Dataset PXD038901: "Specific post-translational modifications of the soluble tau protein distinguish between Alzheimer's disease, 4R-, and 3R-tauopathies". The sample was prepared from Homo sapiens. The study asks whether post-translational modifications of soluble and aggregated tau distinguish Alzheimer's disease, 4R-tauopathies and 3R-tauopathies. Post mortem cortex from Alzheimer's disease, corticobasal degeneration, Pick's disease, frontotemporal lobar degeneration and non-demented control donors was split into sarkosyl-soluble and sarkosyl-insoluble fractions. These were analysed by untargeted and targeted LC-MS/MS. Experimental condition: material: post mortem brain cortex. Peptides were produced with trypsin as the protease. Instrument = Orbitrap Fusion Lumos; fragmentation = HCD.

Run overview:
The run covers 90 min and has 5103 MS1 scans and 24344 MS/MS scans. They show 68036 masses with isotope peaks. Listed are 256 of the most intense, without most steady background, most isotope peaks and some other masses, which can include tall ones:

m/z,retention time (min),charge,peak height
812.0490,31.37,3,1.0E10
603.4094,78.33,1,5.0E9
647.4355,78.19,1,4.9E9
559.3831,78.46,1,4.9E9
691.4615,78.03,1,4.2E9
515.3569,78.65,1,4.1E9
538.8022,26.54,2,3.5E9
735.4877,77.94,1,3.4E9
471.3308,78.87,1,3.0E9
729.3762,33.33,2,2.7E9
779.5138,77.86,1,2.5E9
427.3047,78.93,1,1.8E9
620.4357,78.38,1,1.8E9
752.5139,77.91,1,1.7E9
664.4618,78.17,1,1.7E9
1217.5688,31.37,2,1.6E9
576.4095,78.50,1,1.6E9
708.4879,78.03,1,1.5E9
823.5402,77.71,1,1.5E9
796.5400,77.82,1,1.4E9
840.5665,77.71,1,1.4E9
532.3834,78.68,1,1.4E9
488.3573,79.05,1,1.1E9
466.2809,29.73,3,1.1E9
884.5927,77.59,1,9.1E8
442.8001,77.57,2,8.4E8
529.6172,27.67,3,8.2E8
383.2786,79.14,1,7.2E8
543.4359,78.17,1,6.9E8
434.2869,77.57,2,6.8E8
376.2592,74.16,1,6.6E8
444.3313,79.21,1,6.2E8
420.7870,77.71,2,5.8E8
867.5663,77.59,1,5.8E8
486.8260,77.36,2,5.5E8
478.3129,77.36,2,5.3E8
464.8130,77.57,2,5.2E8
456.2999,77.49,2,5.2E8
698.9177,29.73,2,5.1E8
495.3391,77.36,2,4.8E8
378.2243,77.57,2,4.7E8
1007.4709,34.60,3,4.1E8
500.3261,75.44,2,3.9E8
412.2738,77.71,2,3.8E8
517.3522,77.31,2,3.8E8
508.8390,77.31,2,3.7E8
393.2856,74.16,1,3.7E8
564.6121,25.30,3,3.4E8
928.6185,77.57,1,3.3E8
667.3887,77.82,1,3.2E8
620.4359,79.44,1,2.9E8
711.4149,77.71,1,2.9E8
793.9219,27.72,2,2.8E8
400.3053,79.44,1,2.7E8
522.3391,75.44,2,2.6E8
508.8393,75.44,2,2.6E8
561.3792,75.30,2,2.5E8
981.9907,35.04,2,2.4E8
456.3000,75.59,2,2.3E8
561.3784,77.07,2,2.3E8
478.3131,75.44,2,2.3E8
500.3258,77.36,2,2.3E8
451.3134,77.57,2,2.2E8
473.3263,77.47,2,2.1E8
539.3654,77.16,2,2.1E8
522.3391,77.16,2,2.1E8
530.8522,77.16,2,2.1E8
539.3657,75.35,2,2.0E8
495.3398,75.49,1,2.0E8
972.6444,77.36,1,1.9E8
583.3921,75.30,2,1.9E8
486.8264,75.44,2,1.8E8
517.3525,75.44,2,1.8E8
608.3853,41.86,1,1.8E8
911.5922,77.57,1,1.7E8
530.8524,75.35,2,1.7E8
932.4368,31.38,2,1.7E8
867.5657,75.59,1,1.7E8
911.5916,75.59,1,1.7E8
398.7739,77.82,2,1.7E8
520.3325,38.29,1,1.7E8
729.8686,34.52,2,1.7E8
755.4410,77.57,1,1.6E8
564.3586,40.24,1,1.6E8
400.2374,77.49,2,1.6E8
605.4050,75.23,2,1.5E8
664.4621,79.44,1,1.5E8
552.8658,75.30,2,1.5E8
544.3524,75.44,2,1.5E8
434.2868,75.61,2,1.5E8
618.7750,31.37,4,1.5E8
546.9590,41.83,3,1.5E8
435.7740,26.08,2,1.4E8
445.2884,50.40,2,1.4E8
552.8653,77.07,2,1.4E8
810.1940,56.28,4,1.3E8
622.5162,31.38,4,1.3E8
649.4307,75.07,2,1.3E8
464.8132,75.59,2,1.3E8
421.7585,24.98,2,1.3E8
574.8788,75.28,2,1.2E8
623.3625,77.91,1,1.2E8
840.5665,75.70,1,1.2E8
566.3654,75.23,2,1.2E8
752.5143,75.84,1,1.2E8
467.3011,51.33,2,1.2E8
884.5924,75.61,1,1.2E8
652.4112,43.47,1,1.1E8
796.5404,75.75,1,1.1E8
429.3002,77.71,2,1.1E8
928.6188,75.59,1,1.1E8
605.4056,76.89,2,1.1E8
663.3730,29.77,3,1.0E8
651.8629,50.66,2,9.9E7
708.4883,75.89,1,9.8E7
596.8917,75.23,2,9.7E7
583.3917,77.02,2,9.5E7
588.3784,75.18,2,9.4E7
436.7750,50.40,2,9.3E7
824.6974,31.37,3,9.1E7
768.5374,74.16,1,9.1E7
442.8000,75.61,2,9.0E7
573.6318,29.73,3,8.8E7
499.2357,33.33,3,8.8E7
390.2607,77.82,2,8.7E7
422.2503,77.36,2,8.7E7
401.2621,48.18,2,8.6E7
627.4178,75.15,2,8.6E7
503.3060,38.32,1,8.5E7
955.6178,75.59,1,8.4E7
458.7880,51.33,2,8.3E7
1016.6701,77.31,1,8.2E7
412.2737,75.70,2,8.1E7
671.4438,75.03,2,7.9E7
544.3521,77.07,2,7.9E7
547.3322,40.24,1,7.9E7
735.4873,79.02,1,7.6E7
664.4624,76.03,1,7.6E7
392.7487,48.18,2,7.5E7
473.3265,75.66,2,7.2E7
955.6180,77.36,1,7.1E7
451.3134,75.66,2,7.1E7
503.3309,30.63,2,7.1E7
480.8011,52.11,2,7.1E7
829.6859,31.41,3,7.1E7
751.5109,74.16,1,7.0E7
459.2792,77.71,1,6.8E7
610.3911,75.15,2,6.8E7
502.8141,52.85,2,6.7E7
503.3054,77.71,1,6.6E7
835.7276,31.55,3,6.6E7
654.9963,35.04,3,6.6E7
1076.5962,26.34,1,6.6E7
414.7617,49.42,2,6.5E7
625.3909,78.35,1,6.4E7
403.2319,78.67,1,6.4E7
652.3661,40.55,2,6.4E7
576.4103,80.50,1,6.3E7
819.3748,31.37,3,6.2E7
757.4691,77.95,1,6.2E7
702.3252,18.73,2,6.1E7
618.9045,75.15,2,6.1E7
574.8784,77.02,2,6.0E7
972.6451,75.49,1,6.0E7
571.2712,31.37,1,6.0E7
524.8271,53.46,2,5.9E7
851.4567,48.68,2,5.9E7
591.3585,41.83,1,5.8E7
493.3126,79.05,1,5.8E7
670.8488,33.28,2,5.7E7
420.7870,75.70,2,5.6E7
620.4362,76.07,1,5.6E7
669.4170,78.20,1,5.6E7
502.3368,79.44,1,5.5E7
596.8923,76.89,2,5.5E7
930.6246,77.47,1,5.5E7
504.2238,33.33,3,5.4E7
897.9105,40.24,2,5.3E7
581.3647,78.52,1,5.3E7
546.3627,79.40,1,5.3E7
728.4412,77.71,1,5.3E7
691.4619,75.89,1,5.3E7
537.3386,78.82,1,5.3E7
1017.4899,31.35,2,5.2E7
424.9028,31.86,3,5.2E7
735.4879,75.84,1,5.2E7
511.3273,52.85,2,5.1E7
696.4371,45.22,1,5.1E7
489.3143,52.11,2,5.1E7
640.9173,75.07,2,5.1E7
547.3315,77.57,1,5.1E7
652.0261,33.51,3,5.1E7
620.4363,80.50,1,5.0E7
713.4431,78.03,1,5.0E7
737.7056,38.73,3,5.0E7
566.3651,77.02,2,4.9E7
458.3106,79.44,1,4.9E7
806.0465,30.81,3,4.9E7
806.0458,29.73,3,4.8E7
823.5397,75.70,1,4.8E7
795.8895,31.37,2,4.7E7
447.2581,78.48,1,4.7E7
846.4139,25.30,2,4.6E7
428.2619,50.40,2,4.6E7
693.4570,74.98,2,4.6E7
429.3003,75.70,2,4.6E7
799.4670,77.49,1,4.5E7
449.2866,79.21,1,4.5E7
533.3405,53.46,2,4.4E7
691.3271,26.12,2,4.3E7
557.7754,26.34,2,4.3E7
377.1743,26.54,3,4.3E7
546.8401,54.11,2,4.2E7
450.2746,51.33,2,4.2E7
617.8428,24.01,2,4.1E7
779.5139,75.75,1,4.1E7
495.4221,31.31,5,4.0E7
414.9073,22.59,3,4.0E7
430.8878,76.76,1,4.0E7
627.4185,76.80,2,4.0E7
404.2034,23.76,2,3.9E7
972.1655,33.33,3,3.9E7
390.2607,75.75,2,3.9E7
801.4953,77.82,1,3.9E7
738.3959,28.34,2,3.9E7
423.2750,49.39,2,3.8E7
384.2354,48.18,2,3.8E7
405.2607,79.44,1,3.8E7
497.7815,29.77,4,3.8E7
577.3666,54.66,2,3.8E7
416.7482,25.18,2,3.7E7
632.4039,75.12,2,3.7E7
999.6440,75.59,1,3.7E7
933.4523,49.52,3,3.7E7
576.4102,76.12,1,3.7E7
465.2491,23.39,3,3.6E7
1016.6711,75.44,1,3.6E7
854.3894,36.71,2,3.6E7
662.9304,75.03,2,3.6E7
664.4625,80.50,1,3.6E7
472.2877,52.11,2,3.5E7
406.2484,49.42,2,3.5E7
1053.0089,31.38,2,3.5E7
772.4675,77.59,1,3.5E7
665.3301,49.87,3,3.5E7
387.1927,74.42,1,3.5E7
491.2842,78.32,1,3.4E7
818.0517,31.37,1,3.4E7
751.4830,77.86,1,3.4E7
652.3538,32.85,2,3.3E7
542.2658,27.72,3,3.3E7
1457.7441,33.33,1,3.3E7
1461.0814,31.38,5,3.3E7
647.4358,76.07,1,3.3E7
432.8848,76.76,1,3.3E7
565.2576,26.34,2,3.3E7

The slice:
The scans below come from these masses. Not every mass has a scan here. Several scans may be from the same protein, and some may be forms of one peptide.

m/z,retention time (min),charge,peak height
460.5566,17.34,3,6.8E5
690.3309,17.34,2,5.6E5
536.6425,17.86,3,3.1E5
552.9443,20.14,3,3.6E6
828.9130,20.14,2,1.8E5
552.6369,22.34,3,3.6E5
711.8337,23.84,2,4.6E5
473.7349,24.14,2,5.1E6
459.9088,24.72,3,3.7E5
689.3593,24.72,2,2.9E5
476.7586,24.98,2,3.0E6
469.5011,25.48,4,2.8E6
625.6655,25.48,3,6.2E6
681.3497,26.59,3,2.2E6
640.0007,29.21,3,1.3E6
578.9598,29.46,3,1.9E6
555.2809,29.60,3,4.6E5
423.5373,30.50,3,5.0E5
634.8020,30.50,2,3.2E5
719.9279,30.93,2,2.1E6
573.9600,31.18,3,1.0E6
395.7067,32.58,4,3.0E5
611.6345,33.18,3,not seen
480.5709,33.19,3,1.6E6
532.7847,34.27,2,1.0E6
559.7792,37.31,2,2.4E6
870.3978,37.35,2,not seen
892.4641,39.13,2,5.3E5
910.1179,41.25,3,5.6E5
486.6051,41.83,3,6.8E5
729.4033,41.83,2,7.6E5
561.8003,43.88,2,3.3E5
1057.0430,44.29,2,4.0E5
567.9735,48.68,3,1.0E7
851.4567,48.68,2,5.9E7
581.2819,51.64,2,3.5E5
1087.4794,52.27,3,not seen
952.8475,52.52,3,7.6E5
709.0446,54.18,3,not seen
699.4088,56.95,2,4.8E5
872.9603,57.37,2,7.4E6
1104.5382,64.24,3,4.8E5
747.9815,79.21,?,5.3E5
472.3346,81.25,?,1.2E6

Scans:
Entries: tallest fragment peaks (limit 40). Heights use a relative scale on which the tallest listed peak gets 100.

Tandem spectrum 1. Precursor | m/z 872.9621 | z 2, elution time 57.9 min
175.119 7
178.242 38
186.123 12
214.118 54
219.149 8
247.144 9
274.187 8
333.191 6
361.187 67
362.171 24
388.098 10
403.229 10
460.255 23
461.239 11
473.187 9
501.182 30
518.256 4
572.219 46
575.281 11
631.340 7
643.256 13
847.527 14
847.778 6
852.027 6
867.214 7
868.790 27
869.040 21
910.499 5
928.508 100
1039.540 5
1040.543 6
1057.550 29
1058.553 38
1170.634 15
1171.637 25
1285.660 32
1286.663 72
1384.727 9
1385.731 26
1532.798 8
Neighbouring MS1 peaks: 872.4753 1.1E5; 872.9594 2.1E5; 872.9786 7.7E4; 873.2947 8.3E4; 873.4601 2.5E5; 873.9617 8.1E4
Assignment: (carb)-AVFVDLEPTVIDEVR
Certainty: high, 85%
Runners-up: something else, very low, 15%
Matched peaks: 175.119 = y1; 186.123 = a2; 214.118 = b2; 219.149 = internal VF-CO; 247.144 = internal VF; 274.187 = y2; 333.191 = a3; 361.187 = b3; 362.171 = internal FVD; 403.229 = y3; 460.255 = b4; 461.239 = internal VFVD; 518.256 = y4; 575.281 = b5; 631.340 = y5; 910.499 = y8-H2O; 928.508 = y8; 1039.540 = y9-H2O; 1040.543 = y9-H2O 13C; 1057.550 = y9; 1058.553 = y9 13C; 1170.634 = y10; 1285.660 = y11; 1384.727 = y12

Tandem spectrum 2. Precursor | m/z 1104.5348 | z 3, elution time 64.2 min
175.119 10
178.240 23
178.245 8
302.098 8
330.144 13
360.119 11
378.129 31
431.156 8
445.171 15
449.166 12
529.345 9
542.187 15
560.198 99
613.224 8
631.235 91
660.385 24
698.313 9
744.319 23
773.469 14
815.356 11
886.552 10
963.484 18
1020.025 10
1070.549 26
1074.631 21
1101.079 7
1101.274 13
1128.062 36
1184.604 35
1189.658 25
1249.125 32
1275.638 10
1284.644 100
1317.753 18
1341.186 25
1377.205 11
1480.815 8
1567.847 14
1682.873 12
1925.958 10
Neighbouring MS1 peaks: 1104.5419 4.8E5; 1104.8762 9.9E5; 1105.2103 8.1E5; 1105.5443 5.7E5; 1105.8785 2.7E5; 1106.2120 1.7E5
Assignment: (pyro)-QAFDDAIAELDTLNEDSYKDSTLIMQLLR
Certainty: very high, 99%
Runners-up: none
Matched peaks: 175.119 = y1; 302.098 = internal DDA; 330.144 = b3; 378.129 = internal FDD; 445.171 = b4; 449.166 = internal AFDD; 529.345 = y4; 542.187 = b5-H2O; 560.198 = b5; 613.224 = b6-H2O; 631.235 = b6; 660.385 = y5; 744.319 = b7; 773.469 = y6; 815.356 = b8; 886.552 = y7; 963.484 = y16++; 1020.025 = y17++; 1070.549 = y18++; 1074.631 = y9; 1128.062 = y19++; 1184.604 = y20++; 1189.658 = y10; 1249.125 = y21++; 1275.638 = y22-H2O++; 1284.644 = y22++; 1317.753 = y11; 1341.186 = y23++; 1480.815 = y12; 1567.847 = y13; 1682.873 = y14; 1925.958 = y16

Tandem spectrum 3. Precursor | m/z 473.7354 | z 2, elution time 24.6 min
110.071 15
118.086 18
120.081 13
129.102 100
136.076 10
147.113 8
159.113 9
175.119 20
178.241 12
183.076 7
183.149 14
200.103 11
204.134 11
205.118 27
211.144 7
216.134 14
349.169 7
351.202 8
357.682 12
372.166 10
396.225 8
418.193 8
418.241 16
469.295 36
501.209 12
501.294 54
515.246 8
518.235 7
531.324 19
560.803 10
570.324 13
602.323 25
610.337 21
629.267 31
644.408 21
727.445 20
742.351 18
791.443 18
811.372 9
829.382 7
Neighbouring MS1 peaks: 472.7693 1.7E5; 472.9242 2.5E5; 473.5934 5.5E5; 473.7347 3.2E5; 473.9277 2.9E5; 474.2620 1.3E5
Assignment: AYHEQLSV
Certainty: very high, 99%
Runners-up: none
Matched peaks: 110.071 = immonium H; 118.086 = y1; 136.076 = immonium Y; 205.118 = y2; 372.166 = b3; 501.209 = b4; 629.267 = b5; 742.351 = b6; 811.372 = b7-H2O; 829.382 = b7

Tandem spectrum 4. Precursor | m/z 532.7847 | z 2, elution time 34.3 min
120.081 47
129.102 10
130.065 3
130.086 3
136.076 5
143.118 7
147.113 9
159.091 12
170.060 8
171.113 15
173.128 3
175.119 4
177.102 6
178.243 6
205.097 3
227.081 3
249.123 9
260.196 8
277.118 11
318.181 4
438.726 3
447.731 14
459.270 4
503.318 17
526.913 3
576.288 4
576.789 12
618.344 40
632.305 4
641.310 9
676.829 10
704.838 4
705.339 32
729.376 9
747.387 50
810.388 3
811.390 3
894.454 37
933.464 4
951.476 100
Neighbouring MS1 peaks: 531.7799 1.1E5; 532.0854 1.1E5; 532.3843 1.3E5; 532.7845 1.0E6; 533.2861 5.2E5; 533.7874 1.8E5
Assignment: LGFEDGSVLK
Certainty: very high, 99%
Runners-up: none
Matched peaks: 120.081 = immonium F; 129.102 = y1-H2O; 130.086 = y1-NH3; 143.118 = a2; 147.113 = y1; 171.113 = b2; 177.102 = internal GF-CO; 205.097 = internal GF; 249.123 = internal FE-CO; 260.196 = y2; 277.118 = internal FE; 318.181 = b3; 438.726 = y8-H2O++; 447.731 = y8++; 503.318 = y5; 618.344 = y6; 729.376 = y7-H2O; 747.387 = y7; 894.454 = y8; 933.464 = y9-H2O; 951.476 = y9

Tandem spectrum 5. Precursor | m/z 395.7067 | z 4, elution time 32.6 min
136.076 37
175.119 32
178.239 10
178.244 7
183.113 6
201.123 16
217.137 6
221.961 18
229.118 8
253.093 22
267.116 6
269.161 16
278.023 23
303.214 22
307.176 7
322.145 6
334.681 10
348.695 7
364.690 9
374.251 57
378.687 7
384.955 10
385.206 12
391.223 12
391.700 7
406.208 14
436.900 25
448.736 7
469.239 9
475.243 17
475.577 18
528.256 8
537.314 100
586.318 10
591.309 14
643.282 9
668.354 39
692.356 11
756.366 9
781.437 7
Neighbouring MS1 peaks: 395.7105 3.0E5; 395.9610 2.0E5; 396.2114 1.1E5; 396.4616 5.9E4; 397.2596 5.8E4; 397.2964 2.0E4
Assignment: (carb)-LDHKFDLMYAKR
Certainty: moderate, 75%
Runners-up: LDHK(carb)FDLMYAKR, very low, 5%; something else, very low, 20%
The doubt is over which residue is modified.
Matched peaks, assuming the first: 136.076 = immonium Y; 175.119 = y1; 201.123 = internal DL-CO; 229.118 = internal DL; 253.093 = internal DH; 269.161 = y4++; 303.214 = y2; 334.681 = y5++; 374.251 = y3; 391.223 = y6++; 436.900 = y10+++; 448.736 = y7++; 469.239 = b11+++; 475.243 = y11+++; 475.577 = y11+++ 13C; 528.256 = internal DHKF; 537.314 = y4; 586.318 = y9++; 668.354 = y5; 781.437 = y6

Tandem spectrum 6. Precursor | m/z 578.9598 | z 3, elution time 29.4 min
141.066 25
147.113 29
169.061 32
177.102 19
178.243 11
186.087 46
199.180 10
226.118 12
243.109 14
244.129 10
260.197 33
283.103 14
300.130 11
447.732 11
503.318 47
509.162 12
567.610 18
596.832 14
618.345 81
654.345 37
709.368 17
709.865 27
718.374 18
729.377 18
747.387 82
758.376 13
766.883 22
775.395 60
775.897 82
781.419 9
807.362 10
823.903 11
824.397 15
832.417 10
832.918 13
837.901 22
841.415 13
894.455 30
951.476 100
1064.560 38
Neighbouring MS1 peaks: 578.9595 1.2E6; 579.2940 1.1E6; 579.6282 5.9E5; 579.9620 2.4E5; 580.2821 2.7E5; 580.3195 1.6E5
Relative to scan 4, this peptide measures about 670.30 Da heavier. Shared peaks include scan 4's y1, y2, y5, y6, y7, y8, y8++ and y9. Shifted by that mass: that scan's b2 to 841.415 (b8 here).
Assignment: ANNQDKLGFEDGSVLK
Certainty: very high, 99%
Runners-up: none
Matched peaks: 147.113 = y1; 169.061 = b2-NH3; 186.087 = b2; 243.109 = internal NQ; 244.129 = internal DK; 260.197 = y2; 283.103 = b3-NH3; 300.130 = b3; 447.732 = y8++; 503.318 = y5; 596.832 = y11++; 618.345 = y6; 654.345 = y12++; 709.368 = y13-H2O++; 709.865 = y13-NH3++; 718.374 = y13++; 729.377 = y7-H2O; 747.387 = y7; 766.883 = y14-NH3++; 775.395 = y14++; 775.897 = y14++ 13C; 823.903 = y15-NH3++; 832.417 = y15++; 832.918 = y15++ 13C; 841.415 = b8; 894.455 = y8; 951.476 = y9; 1064.560 = y10

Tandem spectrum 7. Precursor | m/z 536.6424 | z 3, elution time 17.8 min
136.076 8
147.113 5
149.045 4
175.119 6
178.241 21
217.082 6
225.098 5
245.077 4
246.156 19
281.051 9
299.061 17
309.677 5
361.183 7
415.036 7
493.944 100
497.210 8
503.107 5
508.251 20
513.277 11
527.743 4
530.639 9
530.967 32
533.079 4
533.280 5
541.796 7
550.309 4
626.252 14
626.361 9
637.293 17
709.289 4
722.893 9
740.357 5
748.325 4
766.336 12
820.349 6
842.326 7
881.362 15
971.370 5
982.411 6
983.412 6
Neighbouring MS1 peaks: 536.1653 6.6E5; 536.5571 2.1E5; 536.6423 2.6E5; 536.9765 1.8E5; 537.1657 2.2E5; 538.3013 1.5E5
Assignment: (pyro)-QPRPRPEVRPPPAK
Certainty: low, 60%
Runners-up: something else, low, 40%
Matched peaks: 147.113 = y1; 309.677 = b5++; 530.639 = precursor-H2O+++; 530.967 = precursor-NH3+++; 541.796 = b9-NH3++; 550.309 = b9++; 722.893 = b13-NH3++
Looks chimeric with: M(ox)KETAENYLGHTAK, charge 3, m/z 536.93; its peaks: 513.277 = y5; 626.361 = y6; 820.349 = b7; 983.412 = b8

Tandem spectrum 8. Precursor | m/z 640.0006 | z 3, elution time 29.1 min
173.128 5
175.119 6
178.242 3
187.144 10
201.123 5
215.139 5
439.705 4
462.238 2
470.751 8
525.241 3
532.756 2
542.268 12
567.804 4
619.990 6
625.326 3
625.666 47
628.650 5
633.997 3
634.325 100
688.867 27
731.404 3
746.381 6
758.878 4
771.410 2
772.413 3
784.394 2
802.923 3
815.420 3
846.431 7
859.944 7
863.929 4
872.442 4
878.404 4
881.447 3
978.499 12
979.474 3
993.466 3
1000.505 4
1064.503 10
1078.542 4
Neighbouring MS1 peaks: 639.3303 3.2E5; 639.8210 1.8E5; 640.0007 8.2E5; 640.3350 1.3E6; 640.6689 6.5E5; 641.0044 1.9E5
Assignment: (carb)-RNLDIERPTYTNLNR
Certainty: moderate, 80%
Runners-up: something else, very low, 20%
Matched peaks: 175.119 = y1; 462.238 = b7-NH3++; 470.751 = b7++; 525.241 = b4-NH3; 542.268 = b4; 567.804 = y9++; 633.997 = precursor-H2O+++; 634.325 = precursor-NH3+++; 688.867 = y11++; 746.381 = y12++; 758.878 = b12++; 784.394 = b6; 802.923 = y13++; 815.420 = b13++; 859.944 = y14++; 863.929 = b14-NH3++; 872.442 = b14++; 881.447 = y7; 978.499 = y8

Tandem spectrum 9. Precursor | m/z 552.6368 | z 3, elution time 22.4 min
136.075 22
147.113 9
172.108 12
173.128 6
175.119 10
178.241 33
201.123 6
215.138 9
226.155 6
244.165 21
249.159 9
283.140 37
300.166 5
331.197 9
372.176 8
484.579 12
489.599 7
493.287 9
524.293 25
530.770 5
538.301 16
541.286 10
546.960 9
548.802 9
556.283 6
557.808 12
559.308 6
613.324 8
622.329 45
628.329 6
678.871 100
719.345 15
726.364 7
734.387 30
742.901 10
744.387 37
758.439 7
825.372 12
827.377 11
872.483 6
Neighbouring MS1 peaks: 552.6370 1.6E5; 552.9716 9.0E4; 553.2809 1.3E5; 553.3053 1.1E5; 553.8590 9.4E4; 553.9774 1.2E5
Assignment: (carb)-KQIEELKGQEVSPK
Certainty: low, 60%
Runners-up: K(carb)QIEELKGQEVSPK, very low, 25%
The doubt is over which residue is modified.
Matched peaks, assuming the first: 147.113 = y1; 172.108 = b1; 226.155 = y2-H2O; 244.165 = y2; 283.140 = b2-NH3; 300.166 = b2; 331.197 = y3; 372.176 = internal IEE; 493.287 = y9++; 546.960 = precursor-NH3+++; 548.802 = y10-H2O++; 557.808 = y10++; 559.308 = y5; 613.324 = y11-H2O++; 622.329 = y11++; 678.871 = y12++; 734.387 = y13-NH3++; 742.901 = y13++; 744.387 = y7; 872.483 = y8

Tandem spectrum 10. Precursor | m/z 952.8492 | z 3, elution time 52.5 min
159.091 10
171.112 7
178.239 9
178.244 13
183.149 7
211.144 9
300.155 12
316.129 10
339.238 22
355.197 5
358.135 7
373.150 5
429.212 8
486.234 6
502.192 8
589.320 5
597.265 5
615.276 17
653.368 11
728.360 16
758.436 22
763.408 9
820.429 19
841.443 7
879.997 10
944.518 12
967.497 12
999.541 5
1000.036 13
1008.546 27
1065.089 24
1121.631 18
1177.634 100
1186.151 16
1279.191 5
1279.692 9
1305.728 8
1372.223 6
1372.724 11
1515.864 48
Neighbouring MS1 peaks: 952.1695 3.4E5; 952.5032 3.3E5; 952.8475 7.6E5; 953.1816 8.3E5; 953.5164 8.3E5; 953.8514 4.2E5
Assignment: IGEWELIQESGVPLKPLFGPGYTGIR
Certainty: very high, 99%
Runners-up: none
Matched peaks: 159.091 = immonium W; 171.112 = b2; 183.149 = internal PL-CO; 211.144 = internal PL; 300.155 = b3; 316.129 = internal EW; 339.238 = internal PLK; 373.150 = internal GEW; 429.212 = internal WEL; 486.234 = b4; 502.192 = internal GEWE; 589.320 = y11++; 597.265 = b5-H2O; 615.276 = b5; 653.368 = y12++; 728.360 = b6; 758.436 = y14++; 763.408 = y7; 820.429 = y8; 841.443 = b7; 879.997 = y17++; 944.518 = y18++; 967.497 = y9; 999.541 = y19-H2O++; 1000.036 = y19-NH3++; 1008.546 = y19++; 1065.089 = y20++; 1121.631 = y21++; 1177.634 = y11; 1186.151 = y22++; 1279.191 = y23++; 1279.692 = y23++ 13C; 1305.728 = y12; 1372.223 = y25++; 1372.724 = y25++ 13C; 1515.864 = y14

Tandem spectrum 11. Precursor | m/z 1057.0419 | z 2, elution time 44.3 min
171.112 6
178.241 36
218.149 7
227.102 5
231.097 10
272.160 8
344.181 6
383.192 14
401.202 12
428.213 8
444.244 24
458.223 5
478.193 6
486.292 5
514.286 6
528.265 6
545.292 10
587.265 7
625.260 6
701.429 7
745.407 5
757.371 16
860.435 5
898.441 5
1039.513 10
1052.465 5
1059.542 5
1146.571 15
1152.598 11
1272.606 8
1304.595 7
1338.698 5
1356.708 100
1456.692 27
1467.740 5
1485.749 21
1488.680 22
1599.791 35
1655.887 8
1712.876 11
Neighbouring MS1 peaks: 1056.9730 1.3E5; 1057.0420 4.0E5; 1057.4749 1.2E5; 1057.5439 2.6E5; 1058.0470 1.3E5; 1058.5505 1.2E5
Assignment: AVTELNEPLSNEDRNLLSV
Certainty: very high, 99%
Runners-up: none
Matched peaks: 171.112 = b2; 227.102 = internal EP; 231.097 = internal TE; 272.160 = b3; 344.181 = internal TEL; 383.192 = b4-H2O; 401.202 = b4; 458.223 = internal TELN; 486.292 = a5; 514.286 = b5; 701.429 = y6; 757.371 = b7; 898.441 = b16++; 1059.542 = y9; 1146.571 = y10; 1338.698 = y12-H2O; 1356.708 = y12; 1467.740 = y13-H2O; 1485.749 = y13; 1599.791 = y14; 1712.876 = y15

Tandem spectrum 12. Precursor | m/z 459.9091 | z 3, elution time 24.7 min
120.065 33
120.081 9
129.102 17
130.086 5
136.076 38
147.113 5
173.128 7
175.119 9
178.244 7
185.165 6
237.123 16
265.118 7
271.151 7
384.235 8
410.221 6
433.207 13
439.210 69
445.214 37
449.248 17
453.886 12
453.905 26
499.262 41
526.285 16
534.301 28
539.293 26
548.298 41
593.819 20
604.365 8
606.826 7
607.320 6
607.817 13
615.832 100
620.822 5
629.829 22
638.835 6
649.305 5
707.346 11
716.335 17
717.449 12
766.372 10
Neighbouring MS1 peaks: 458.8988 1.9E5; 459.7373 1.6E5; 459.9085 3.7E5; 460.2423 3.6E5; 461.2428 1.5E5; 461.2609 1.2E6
Assignment: RNLDIERPTYT
Certainty: very high, 99%
Runners-up: none
Matched peaks: 120.065 = y1; 136.076 = immonium Y; 265.118 = y2-H2O; 271.151 = b2; 384.235 = b3; 449.248 = b7++; 453.905 = precursor-H2O+++; 499.262 = b4; 539.293 = b9-H2O++; 548.298 = b9++; 620.822 = b10-H2O++; 629.829 = b10++; 766.372 = y6

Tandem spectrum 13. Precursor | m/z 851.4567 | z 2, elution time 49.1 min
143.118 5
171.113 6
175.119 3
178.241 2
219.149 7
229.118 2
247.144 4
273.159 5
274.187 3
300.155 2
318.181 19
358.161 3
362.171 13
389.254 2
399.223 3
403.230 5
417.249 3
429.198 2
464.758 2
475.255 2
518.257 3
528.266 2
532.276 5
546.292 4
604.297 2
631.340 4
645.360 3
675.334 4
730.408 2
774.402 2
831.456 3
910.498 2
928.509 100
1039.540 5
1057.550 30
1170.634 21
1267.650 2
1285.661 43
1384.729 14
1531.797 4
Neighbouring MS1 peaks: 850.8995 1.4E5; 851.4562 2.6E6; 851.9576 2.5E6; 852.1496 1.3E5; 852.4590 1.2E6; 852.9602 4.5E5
Against scan 1, the neutral mass is about 43.01 Da lighter. The peaks in common include scan 1's y3, y4, y5, y8, y9, y10, y11 and y12. Shifted by that mass: that scan's b2 to 171.113, b3 to 318.181, b4 to 417.249, b5 to 532.276.
Assignment: AVFVDLEPTVIDEVR
Certainty: very high, 99%
Runners-up: none
Matched peaks: 143.118 = a2; 171.113 = b2; 175.119 = y1; 219.149 = internal VF-CO; 229.118 = internal DL; 247.144 = internal VF; 274.187 = y2; 318.181 = b3; 358.161 = internal DLE; 362.171 = internal FVD; 389.254 = a4; 403.230 = y3; 417.249 = b4; 464.758 = y8++; 475.255 = internal FVDL; 518.257 = y4; 532.276 = b5; 631.340 = y5; 645.360 = b6; 730.408 = y6; 774.402 = b7; 831.456 = y7; 910.498 = y8-H2O; 928.509 = y8; 1039.540 = y9-H2O; 1057.550 = y9; 1170.634 = y10; 1267.650 = y11-H2O; 1285.661 = y11; 1384.729 = y12; 1531.797 = y13

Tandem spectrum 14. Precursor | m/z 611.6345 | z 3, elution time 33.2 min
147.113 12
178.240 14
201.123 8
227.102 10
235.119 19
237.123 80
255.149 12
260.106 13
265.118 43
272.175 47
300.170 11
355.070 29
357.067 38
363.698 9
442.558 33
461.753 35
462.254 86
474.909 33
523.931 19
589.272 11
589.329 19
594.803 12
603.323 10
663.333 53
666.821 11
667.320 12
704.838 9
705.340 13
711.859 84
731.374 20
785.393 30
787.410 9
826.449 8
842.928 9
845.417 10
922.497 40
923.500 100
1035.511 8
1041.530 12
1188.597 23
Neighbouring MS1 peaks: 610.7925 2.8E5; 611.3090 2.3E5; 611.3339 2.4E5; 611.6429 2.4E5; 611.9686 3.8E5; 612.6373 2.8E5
Assignment: unknown

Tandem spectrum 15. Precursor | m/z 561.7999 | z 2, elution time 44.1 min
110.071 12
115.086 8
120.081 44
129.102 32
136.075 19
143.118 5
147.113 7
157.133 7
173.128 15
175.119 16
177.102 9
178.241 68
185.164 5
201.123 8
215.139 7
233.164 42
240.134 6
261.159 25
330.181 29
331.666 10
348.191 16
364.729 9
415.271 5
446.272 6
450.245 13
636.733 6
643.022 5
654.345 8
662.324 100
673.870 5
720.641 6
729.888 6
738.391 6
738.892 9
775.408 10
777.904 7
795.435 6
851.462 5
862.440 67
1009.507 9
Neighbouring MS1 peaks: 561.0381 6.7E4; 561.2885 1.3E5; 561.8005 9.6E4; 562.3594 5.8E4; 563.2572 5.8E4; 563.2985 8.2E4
Assignment: LFSIPDFQR
Certainty: very high, 99%
Runners-up: none
Matched peaks: 120.081 = immonium F; 173.128 = internal SI-CO; 175.119 = y1; 201.123 = internal SI; 233.164 = a2; 261.159 = b2; 330.181 = b3-H2O; 331.666 = y5++; 348.191 = b3; 450.245 = y3; 662.324 = y5; 775.408 = y6; 862.440 = y7; 1009.507 = y8

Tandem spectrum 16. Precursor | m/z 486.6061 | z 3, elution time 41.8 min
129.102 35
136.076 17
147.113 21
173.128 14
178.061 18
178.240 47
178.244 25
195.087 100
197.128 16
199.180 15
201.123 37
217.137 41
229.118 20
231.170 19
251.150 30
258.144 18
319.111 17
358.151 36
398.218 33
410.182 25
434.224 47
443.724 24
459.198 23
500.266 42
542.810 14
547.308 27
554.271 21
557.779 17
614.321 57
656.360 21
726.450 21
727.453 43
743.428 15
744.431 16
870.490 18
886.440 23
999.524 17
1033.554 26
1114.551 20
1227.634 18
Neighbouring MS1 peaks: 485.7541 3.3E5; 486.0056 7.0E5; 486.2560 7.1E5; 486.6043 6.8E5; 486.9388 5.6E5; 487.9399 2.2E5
Assignment: GHYTIGKEIIDLV
Certainty: very high, 99%
Runners-up: none
Matched peaks: 136.076 = immonium Y; 195.087 = b2; 231.170 = y2; 358.151 = b3; 443.724 = b8++; 459.198 = b4; 500.266 = b9++; 554.271 = b5-H2O; 614.321 = b11++; 886.440 = b8; 999.524 = b9; 1227.634 = b11

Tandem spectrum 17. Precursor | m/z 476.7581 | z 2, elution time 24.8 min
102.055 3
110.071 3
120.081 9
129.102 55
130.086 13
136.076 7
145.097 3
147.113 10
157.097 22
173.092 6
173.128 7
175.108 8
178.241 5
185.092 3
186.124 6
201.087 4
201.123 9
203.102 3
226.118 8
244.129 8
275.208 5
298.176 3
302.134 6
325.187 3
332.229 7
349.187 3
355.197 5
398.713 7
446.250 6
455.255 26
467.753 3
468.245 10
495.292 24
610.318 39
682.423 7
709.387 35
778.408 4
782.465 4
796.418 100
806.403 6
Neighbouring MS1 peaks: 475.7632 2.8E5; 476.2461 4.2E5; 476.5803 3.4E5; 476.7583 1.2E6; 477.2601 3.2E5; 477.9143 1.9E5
Assignment: (carb)-LSVDYGKK
Certainty: moderate, 80%
Runners-up: something else, very low, 20%
Matched peaks: 129.102 = a1; 130.086 = y1-NH3; 136.076 = immonium Y; 147.113 = y1; 157.097 = b1; 186.124 = internal GK; 226.118 = b2-H2O; 244.129 = b2; 275.208 = y2; 302.134 = internal SVD; 325.187 = b3-H2O; 332.229 = y3; 349.187 = internal YGK; 355.197 = y6++; 398.713 = y7++; 467.753 = precursor-H2O++; 468.245 = precursor-NH3++; 495.292 = y4; 610.318 = y5; 709.387 = y6; 778.408 = y7-H2O; 796.418 = y7; 806.403 = b7

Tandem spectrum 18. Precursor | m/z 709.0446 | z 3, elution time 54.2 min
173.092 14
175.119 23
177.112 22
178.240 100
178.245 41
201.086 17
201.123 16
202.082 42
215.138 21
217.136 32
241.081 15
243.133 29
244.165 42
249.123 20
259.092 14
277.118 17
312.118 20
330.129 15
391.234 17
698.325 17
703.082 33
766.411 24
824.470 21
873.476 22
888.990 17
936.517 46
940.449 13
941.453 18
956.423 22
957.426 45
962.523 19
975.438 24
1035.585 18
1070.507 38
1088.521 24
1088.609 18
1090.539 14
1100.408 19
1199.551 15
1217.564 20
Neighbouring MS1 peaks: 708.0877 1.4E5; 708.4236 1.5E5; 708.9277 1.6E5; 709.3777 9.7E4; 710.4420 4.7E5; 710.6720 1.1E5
Assignment: SNFELLEKEVGLDLFFPK
Certainty: high, 90%
Runners-up: none
Matched peaks: 202.082 = b2; 244.165 = y2; 391.234 = y3; 766.411 = y6; 824.470 = y14++; 888.990 = y15++; 936.517 = y8; 962.523 = y16++; 1035.585 = y9; 1090.539 = b9

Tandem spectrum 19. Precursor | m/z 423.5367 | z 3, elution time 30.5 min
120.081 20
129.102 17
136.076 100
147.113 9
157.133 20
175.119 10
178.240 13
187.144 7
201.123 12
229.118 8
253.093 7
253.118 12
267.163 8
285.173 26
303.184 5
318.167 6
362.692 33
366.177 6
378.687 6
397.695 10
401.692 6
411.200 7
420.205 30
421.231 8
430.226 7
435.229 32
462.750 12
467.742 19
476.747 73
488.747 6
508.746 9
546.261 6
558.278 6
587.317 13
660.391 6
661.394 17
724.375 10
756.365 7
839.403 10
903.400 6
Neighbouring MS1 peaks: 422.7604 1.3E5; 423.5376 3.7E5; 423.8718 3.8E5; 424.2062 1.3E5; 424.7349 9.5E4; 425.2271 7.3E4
Assignment: LDHKFDLM(ox)YA
Certainty: very high, 98%
Runners-up: none
Matched peaks: 120.081 = immonium F; 136.076 = immonium Y; 201.123 = a2; 229.118 = b2; 253.118 = y2; 366.177 = b3; 378.687 = b6++; 435.229 = b7++; 508.746 = b8++; 756.365 = b6

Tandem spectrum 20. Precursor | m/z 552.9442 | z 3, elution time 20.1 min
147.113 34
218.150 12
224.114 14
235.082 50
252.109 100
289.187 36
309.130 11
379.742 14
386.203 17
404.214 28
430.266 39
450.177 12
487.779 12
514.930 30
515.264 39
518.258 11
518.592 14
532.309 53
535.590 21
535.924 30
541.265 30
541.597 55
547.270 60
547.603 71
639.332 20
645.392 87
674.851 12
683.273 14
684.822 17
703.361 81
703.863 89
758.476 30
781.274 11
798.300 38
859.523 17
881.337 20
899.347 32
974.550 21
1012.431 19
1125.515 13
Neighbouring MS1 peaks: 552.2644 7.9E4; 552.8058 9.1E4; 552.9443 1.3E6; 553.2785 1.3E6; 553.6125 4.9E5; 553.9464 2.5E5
Assignment: NHGASSEDTLLKDAAK
Certainty: very high, 99%
Runners-up: none
Matched peaks: 147.113 = y1; 218.150 = y2; 224.114 = a2; 235.082 = b2-NH3; 252.109 = b2; 289.187 = y3; 309.130 = b3; 379.742 = y7++; 386.203 = y4-H2O; 404.214 = y4; 430.266 = y8++; 450.177 = b9++; 487.779 = y9++; 514.930 = y15+++; 515.264 = y15+++ 13C; 532.309 = y5; 547.270 = precursor-NH3+++; 547.603 = precursor-NH3+++ 13C; 639.332 = y12++; 645.392 = y6; 674.851 = y13++; 683.273 = b7; 684.822 = b13++; 703.361 = y14++; 703.863 = y14++ 13C; 758.476 = y7; 781.274 = b8-NH3; 798.300 = b8; 859.523 = y8; 881.337 = b9-H2O; 899.347 = b9; 974.550 = y9; 1012.431 = b10; 1125.515 = b11

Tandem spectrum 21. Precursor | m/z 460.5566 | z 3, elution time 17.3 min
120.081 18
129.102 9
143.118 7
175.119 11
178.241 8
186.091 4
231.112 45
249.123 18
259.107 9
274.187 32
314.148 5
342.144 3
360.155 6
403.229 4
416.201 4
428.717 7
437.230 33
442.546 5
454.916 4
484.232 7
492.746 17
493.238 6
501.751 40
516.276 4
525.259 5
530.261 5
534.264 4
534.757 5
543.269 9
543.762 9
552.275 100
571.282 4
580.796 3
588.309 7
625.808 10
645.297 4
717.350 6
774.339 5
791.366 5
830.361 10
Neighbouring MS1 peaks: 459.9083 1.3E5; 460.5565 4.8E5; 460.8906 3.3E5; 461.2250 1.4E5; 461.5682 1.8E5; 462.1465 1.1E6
Assignment: EFTEREQGEVR
Certainty: very high, 99%
Runners-up: none
Matched peaks: 120.081 = immonium F; 175.119 = y1; 249.123 = a2; 259.107 = b2-H2O; 274.187 = y2; 360.155 = b3-H2O; 403.229 = y3; 428.717 = y7-NH3++; 437.230 = y7++; 492.746 = y8-H2O++; 493.238 = y8-NH3++; 501.751 = y8++; 534.264 = internal FTER; 543.269 = y9-H2O++; 543.762 = y9-NH3++; 552.275 = y9++; 571.282 = y5-NH3; 588.309 = y5; 625.808 = y10++; 645.297 = b5-H2O; 717.350 = y6; 774.339 = b6-H2O

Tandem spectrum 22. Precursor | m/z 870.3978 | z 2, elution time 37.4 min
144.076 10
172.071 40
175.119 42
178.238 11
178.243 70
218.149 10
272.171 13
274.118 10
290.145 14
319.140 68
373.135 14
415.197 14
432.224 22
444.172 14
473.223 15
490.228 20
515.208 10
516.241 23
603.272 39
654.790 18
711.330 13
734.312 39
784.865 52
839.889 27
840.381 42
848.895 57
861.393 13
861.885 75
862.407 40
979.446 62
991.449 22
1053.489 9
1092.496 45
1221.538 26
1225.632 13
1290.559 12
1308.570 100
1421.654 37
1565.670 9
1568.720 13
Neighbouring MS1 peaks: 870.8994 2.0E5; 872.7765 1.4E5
Assignment: (carb)-QFLSETEKMSPEDR
Certainty: high, 85%
Runners-up: something else, very low, 15%
Matched peaks: 144.076 = a1; 172.071 = b1; 175.119 = y1; 290.145 = y2; 319.140 = b2; 415.197 = b3-NH3; 432.224 = b3; 516.241 = y4; 603.272 = y5; 654.790 = y11++; 711.330 = y12++; 734.312 = y6; 784.865 = y13++; 861.393 = precursor-H2O++; 861.885 = precursor-NH3++; 862.407 = y7; 991.449 = y8; 1092.496 = y9; 1221.538 = y10; 1290.559 = y11-H2O; 1308.570 = y11; 1421.654 = y12; 1565.670 = b13; 1568.720 = y13

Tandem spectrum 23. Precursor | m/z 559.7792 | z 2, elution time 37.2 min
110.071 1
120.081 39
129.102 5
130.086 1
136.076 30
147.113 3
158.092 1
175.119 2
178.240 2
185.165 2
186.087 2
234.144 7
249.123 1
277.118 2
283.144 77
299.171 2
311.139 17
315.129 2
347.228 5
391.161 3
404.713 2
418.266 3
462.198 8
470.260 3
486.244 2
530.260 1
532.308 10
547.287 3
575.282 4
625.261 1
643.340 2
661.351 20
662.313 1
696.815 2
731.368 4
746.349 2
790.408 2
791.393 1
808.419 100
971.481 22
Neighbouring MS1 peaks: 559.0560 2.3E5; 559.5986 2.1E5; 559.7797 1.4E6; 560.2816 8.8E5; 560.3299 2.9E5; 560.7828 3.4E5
Assignment: FYFENALSK
Certainty: very high, 99%
Runners-up: none
Matched peaks: 120.081 = immonium F; 129.102 = y1-H2O; 130.086 = y1-NH3; 136.076 = immonium Y; 147.113 = y1; 158.092 = internal NA-CO; 186.087 = internal NA; 234.144 = y2; 249.123 = internal FE-CO; 277.118 = internal FE; 283.144 = a2; 299.171 = internal NAL; 311.139 = b2; 315.129 = internal ENA; 347.228 = y3; 391.161 = internal FEN; 404.713 = y7++; 418.266 = y4; 462.198 = internal FENA; 486.244 = y8++; 532.308 = y5; 643.340 = y6-H2O; 661.351 = y6; 790.408 = y7-H2O; 791.393 = y7-NH3; 808.419 = y7; 971.481 = y8

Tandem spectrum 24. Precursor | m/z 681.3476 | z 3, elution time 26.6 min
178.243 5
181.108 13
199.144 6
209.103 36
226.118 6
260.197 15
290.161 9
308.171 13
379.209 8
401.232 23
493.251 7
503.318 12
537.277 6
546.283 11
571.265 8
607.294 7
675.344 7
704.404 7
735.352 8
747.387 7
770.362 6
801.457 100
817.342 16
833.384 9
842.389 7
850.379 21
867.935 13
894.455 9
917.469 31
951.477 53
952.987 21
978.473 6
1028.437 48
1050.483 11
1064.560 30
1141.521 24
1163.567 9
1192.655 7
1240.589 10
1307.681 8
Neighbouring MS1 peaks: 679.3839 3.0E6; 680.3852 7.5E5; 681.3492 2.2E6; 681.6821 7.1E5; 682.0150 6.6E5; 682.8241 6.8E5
Compared with scan 6, this peptide measures about 307.16 Da heavier. The peaks in common include that scan's y2, y5, y7, y8, y9 and y10. Moved by the same mass: that scan's b2 to 493.251 (b5 here), b3 to 607.294 (b6 here).
Assignment: HAVANNQDKLGFEDGSVLK
Certainty: very high, 99%
Runners-up: none
Matched peaks: 181.108 = a2; 209.103 = b2; 260.197 = y2; 290.161 = b3-H2O; 308.171 = b3; 379.209 = b4; 493.251 = b5; 503.318 = y5; 537.277 = b10-H2O++; 546.283 = b10++; 607.294 = b6; 675.344 = precursor-H2O+++; 735.352 = b7; 747.387 = y7; 770.362 = b14++; 833.384 = b16-H2O++; 842.389 = b16++; 850.379 = b8; 867.935 = y16++; 894.455 = y8; 917.469 = y17++; 951.477 = y9; 952.987 = y18++; 978.473 = b9; 1064.560 = y10; 1192.655 = y11; 1307.681 = y12

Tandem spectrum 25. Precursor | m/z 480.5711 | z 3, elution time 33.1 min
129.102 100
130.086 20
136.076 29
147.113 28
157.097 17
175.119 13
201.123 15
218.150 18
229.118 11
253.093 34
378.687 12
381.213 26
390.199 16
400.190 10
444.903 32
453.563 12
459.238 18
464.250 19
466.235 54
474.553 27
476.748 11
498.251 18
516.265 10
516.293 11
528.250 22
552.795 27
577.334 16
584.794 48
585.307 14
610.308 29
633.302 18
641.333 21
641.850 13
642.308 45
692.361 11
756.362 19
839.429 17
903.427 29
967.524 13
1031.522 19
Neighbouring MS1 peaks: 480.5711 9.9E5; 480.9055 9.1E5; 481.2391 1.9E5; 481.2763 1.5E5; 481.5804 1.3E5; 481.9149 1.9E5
Assignment: (carb)-LDHKFDLM(ox)YAK
Certainty: high, 85%
Runners-up: something else, very low, 15%
Matched peaks: 129.102 = a1; 130.086 = y1-NH3; 136.076 = immonium Y; 147.113 = y1; 157.097 = b1; 201.123 = y2-NH3; 218.150 = y2; 229.118 = internal DL; 253.093 = internal DH; 378.687 = y6++; 381.213 = y3; 390.199 = y9+++; 400.190 = b6++; 459.238 = precursor-CH4SO+++; 464.250 = y4-CH4SO; 516.265 = y8++; 528.250 = y4; 552.795 = y9-CH4SO++; 577.334 = y5-CH4SO; 584.794 = y9++; 610.308 = y10-CH4SO++; 633.302 = y10-H2O++; 641.333 = y5; 642.308 = y10++; 692.361 = y6-CH4SO; 756.362 = y6; 839.429 = y7-CH4SO; 903.427 = y7; 967.524 = y8-CH4SO; 1031.522 = y8

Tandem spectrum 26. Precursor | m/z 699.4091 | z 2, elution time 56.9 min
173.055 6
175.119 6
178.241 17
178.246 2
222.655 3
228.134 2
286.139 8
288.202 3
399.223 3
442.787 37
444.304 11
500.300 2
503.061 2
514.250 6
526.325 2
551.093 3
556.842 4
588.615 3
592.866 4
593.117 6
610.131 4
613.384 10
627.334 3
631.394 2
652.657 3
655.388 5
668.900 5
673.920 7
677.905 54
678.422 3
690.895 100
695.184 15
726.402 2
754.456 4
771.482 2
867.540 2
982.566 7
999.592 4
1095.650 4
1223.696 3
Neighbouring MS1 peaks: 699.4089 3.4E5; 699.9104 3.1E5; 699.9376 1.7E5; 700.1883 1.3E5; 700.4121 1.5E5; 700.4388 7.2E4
Assignment: (carb)-EIIDLVLDRIR
Certainty: high, 90%
Runners-up: none
Matched peaks: 173.055 = b1; 175.119 = y1; 286.139 = b2; 288.202 = y2; 399.223 = b3; 442.787 = y7++; 444.304 = y3; 500.300 = y8++; 514.250 = b4; 556.842 = y9++; 613.384 = y10++; 627.334 = b5; 655.388 = y5-NH3; 690.895 = precursor-NH3++; 726.402 = b6; 754.456 = y6-NH3; 771.482 = y6; 867.540 = y7-NH3; 982.566 = y8-NH3; 999.592 = y8; 1095.650 = y9-NH3; 1223.696 = b10

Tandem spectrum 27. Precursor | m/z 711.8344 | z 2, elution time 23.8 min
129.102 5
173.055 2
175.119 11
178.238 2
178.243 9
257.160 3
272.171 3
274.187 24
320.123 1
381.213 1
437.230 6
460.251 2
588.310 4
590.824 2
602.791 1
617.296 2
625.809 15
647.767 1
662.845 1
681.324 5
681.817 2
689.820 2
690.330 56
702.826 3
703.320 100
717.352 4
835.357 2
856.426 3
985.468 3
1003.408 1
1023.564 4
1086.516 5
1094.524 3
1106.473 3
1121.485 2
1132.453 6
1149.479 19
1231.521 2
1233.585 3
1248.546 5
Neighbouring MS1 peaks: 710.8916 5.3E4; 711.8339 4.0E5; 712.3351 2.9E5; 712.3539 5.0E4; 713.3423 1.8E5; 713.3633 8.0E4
Against scan 21, the neutral mass is about 43.01 Da heavier. Shared peaks include scan 21's y1, y2, y5, y6, y7++ and y10++.
Assignment: (carb)-EFTEREQGEVR
Certainty: high, 90%
Runners-up: none
Matched peaks: 173.055 = b1; 175.119 = y1; 257.160 = y2-NH3; 274.187 = y2; 320.123 = b2; 437.230 = y7++; 460.251 = y4; 588.310 = y5; 617.296 = y10-NH3++; 625.809 = y10++; 702.826 = precursor-H2O++; 703.320 = precursor-NH3++; 717.352 = y6; 835.357 = b6; 856.426 = y7-NH3; 985.468 = y8-NH3; 1003.408 = b8-NH3; 1086.516 = y9-NH3; 1121.485 = a9; 1132.453 = b9-NH3; 1149.479 = b9; 1231.521 = b10-NH3; 1233.585 = y10-NH3; 1248.546 = b10

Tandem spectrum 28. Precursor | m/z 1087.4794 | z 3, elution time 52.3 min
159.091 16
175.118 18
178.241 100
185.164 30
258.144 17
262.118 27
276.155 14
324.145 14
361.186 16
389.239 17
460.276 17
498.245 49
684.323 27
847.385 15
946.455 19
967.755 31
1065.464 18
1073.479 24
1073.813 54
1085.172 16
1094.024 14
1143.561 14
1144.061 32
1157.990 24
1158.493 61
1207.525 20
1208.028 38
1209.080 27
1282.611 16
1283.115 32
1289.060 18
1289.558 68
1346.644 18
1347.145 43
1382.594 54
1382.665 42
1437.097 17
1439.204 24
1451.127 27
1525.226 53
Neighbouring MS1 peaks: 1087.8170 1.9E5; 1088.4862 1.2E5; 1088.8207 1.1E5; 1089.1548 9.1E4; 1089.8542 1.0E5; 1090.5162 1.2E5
Assignment: (carb)-AFVHWYVGEGMEEGEFSEAREDMAALEK
Certainty: very low, 35%
Runners-up: something else, moderate, 65%
Matched peaks: 159.091 = immonium W; 258.144 = y2-H2O; 262.118 = b2; 276.155 = y2; 361.186 = b3; 389.239 = y3; 460.276 = y4; 498.245 = b4; 684.323 = b5; 847.385 = b6; 946.455 = b7; 1157.990 = y21++; 1158.493 = y21++ 13C; 1207.525 = y22++; 1208.028 = y22++ 13C; 1289.060 = y23++

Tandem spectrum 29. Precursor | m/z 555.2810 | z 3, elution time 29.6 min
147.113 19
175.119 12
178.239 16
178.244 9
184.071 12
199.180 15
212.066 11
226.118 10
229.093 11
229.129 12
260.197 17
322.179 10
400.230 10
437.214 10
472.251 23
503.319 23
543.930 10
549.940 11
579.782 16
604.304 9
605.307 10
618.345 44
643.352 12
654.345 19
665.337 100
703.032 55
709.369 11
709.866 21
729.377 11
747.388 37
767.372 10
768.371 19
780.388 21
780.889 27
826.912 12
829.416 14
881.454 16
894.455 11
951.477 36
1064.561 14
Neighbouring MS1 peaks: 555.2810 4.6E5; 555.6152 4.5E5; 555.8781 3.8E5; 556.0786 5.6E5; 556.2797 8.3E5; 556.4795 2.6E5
Relative to scan 6, this peptide measures about 71.04 Da lighter. Recurring here: that scan's y2, y5, y6, y7, y8, y9, y10 and y12++. Shifted by that mass: scan 6's b3 to 229.093 (b2 here).
Assignment: NNQDKLGFEDGSVLK
Certainty: very high, 99%
Runners-up: none
Matched peaks: 147.113 = y1; 212.066 = b2-NH3; 229.093 = b2; 260.197 = y2; 503.319 = y5; 618.345 = y6; 654.345 = y12++; 709.369 = y13-H2O++; 709.866 = y13-NH3++; 729.377 = y7-H2O; 747.388 = y7; 894.455 = y8; 951.477 = y9; 1064.561 = y10

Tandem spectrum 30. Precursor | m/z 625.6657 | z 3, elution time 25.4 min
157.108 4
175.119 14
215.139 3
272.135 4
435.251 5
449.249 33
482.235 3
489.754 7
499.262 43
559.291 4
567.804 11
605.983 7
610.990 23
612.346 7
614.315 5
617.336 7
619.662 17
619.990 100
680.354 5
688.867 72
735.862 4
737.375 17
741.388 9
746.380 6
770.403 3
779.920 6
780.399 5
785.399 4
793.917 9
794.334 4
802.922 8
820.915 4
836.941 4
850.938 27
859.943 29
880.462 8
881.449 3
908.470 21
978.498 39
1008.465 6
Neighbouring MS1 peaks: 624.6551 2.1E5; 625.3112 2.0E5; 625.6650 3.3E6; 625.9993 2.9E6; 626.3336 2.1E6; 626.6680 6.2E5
Relative to scan 12, the neutral mass is about 497.27 Da heavier. The peaks in common include scan 12's b4 and b7++. Shifted by that mass: scan 12's y1 to 617.336 (y5 here).
Assignment: RNLDIERPTYTNLNR
Certainty: very high, 99%
Runners-up: none
Matched peaks: 157.108 = y1-H2O; 175.119 = y1; 272.135 = y2-NH3; 449.249 = b7++; 482.235 = b4-NH3; 489.754 = y8++; 499.262 = b4; 559.291 = y9-NH3++; 567.804 = y9++; 612.346 = b5; 617.336 = y5; 619.662 = precursor-H2O+++; 619.990 = precursor-NH3+++; 680.354 = b11++; 688.867 = y11++; 737.375 = b12++; 741.388 = b6; 746.380 = y12++; 780.399 = y6; 785.399 = b13-NH3++; 793.917 = b13++; 802.922 = y13++; 850.938 = b14++; 859.943 = y14++; 880.462 = b7-NH3; 881.449 = y7; 978.498 = y8

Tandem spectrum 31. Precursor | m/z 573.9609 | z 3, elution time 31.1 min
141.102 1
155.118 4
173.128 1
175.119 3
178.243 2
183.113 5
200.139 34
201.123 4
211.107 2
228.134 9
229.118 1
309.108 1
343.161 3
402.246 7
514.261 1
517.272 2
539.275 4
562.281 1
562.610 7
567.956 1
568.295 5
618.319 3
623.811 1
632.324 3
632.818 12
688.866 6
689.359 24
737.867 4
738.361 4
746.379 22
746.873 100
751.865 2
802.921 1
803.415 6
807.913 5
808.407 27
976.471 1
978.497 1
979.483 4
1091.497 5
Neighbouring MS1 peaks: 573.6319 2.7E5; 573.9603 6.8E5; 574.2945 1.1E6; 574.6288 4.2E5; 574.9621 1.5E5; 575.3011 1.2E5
Assignment: NLDIERPTYTN(deam)LNR
Certainty: high, 95%
Runners-up: none
Matched peaks: 175.119 = y1; 200.139 = a2; 201.123 = internal LD-CO; 211.107 = b2-NH3; 228.134 = b2; 229.118 = internal LD; 343.161 = b3; 402.246 = y3; 514.261 = internal DIER; 517.272 = y4; 567.956 = precursor-H2O+++; 568.295 = y9++; 618.319 = y5; 623.811 = y10-H2O++; 632.818 = y10++; 689.359 = y11++; 737.867 = y12-H2O++; 738.361 = y12-NH3++; 746.873 = y12++; 803.415 = y13++; 979.483 = y8

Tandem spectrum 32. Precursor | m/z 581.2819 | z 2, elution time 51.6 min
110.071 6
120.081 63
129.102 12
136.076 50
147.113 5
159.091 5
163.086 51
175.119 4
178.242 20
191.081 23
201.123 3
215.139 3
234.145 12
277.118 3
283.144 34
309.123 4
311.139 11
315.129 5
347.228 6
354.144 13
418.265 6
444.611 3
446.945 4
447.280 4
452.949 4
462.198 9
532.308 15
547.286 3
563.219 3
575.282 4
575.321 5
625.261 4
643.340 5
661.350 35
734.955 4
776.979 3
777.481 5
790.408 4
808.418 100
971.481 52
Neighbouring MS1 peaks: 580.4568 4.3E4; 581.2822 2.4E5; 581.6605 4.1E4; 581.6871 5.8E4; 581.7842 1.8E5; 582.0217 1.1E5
Relative to scan 23, this peptide measures about 43.01 Da heavier. The peaks in common include scan 23's y1, y2, y3, y4, y5, y6, y7 and y8. Shifted by that mass: scan 23's b2 to 354.144.
Assignment: (carb)-FYFENALSK
Certainty: high, 85%
Runners-up: something else, very low, 15%
Matched peaks: 120.081 = immonium F; 129.102 = y1-H2O; 136.076 = immonium Y; 147.113 = y1; 163.086 = a1; 191.081 = b1; 201.123 = y4-NH3++; 234.145 = y2; 277.118 = internal FE; 283.144 = internal YF-CO; 311.139 = internal YF; 315.129 = internal ENA; 347.228 = y3; 354.144 = b2; 418.265 = y4; 462.198 = internal FENA; 532.308 = y5; 643.340 = y6-H2O; 661.350 = y6; 790.408 = y7-H2O; 808.418 = y7; 971.481 = y8

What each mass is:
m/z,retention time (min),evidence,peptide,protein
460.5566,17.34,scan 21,EFTEREQGEVR,UCHL1
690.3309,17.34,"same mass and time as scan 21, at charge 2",EFTEREQGEVR,UCHL1
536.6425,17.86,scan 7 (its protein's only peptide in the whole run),(pyro)-QPRPRPEVRPPPAK (uncertain),"MOBP, if the peptide is right (rests on one peptide)"
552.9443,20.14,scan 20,NHGASSEDTLLKDAAK,UCHL1
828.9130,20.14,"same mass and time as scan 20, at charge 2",NHGASSEDTLLKDAAK,UCHL1
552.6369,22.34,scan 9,(carb)-KQIEELKGQEVSPK (site uncertain),UCHL1
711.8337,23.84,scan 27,(carb)-EFTEREQGEVR,UCHL1
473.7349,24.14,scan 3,AYHEQLSV,TUBA1B (or a close relative)
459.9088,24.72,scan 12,RNLDIERPTYT,TUBA1B (or a close relative)
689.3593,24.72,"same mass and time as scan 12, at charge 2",RNLDIERPTYT,TUBA1B (or a close relative)
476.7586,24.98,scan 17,(carb)-LSVDYGKK (uncertain),"TUBA1B (or a close relative), if the peptide is right"
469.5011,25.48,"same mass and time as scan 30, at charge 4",RNLDIERPTYTNLNR,TUBA1B (or a close relative)
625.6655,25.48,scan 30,RNLDIERPTYTNLNR,TUBA1B (or a close relative)
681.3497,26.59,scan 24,HAVANNQDKLGFEDGSVLK,UCHL1
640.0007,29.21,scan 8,(carb)-RNLDIERPTYTNLNR (uncertain),"TUBA1B (or a close relative), if the peptide is right"
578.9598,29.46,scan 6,ANNQDKLGFEDGSVLK,UCHL1
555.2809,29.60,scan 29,NNQDKLGFEDGSVLK,UCHL1
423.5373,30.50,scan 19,LDHKFDLM(ox)YA,TUBA1B (or a close relative)
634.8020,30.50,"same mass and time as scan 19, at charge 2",LDHKFDLM(ox)YA,TUBA1B (or a close relative)
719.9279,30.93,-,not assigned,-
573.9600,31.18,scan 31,NLDIERPTYTN(deam)LNR,TUBA1B (or a close relative)
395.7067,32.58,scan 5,(carb)-LDHKFDLMYAKR (uncertain),"TUBA1B (or a close relative), if the peptide is right"
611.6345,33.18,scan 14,not assigned,-
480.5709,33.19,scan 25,(carb)-LDHKFDLM(ox)YAK,TUBA1B (or a close relative)
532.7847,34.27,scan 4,LGFEDGSVLK,UCHL1
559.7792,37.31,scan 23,FYFENALSK,CAMK2D
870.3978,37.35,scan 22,(carb)-QFLSETEKMSPEDR,UCHL1
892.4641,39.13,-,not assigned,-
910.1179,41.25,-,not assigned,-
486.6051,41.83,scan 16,GHYTIGKEIIDLV,TUBA1B (or a close relative)
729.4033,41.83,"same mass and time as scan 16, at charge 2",GHYTIGKEIIDLV,TUBA1B (or a close relative)
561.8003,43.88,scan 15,LFSIPDFQR,USP5
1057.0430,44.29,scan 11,AVTELNEPLSNEDRNLLSV,YWHAH
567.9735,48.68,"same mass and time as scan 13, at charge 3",AVFVDLEPTVIDEVR,TUBA1B (or a close relative)
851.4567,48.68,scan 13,AVFVDLEPTVIDEVR,TUBA1B (or a close relative)
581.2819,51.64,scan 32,(carb)-FYFENALSK,CAMK2D
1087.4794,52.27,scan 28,(carb)-AFVHWYVGEGMEEGEFSEAREDMAALEK (only a guess),"TUBA1B (or a close relative), if the peptide is right"
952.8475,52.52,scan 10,IGEWELIQESGVPLKPLFGPGYTGIR,USP5
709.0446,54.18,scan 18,SNFELLEKEVGLDLFFPK,PTK2B
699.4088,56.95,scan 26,(carb)-EIIDLVLDRIR,TUBA1B (or a close relative)
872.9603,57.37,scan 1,(carb)-AVFVDLEPTVIDEVR,TUBA1B (or a close relative)
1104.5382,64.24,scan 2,(pyro)-QAFDDAIAELDTLNEDSYKDSTLIMQLLR,YWHAH
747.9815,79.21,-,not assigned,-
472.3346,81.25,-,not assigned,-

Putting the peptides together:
- Scans 1, 3, 12, 13, 16, 19, 25, 26, 30 and 31: 9 peptides of Tubulin alpha-1B chain (TUBA1B, P68363). These scans cover residues 65-79, 106-123, 215-229, 281-288 and 391-401 of its 451 residues. Each could also come from a close relative. Scans 5, 8, 17 and 28 may belong here too.
- Scans 2 and 11: 2 peptides of 14-3-3 protein eta (YWHAH, Q04917). These scans cover residues 29-47 and 199-227 of its 246 residues.
- Scans 4, 6, 9, 20, 21, 22, 24, 27 and 29: 8 peptides of Ubiquitin carboxyl-terminal hydrolase isozyme L1 (UCHL1, P09936). These scans cover residues 65-78, 97-129, 184-199 and 203-213 of its 223 residues.
- Scans 10 and 15: 2 peptides of Ubiquitin carboxyl-terminal hydrolase 5 (USP5, P45974). These scans cover residues 304-329 and 344-352 of its 858 residues.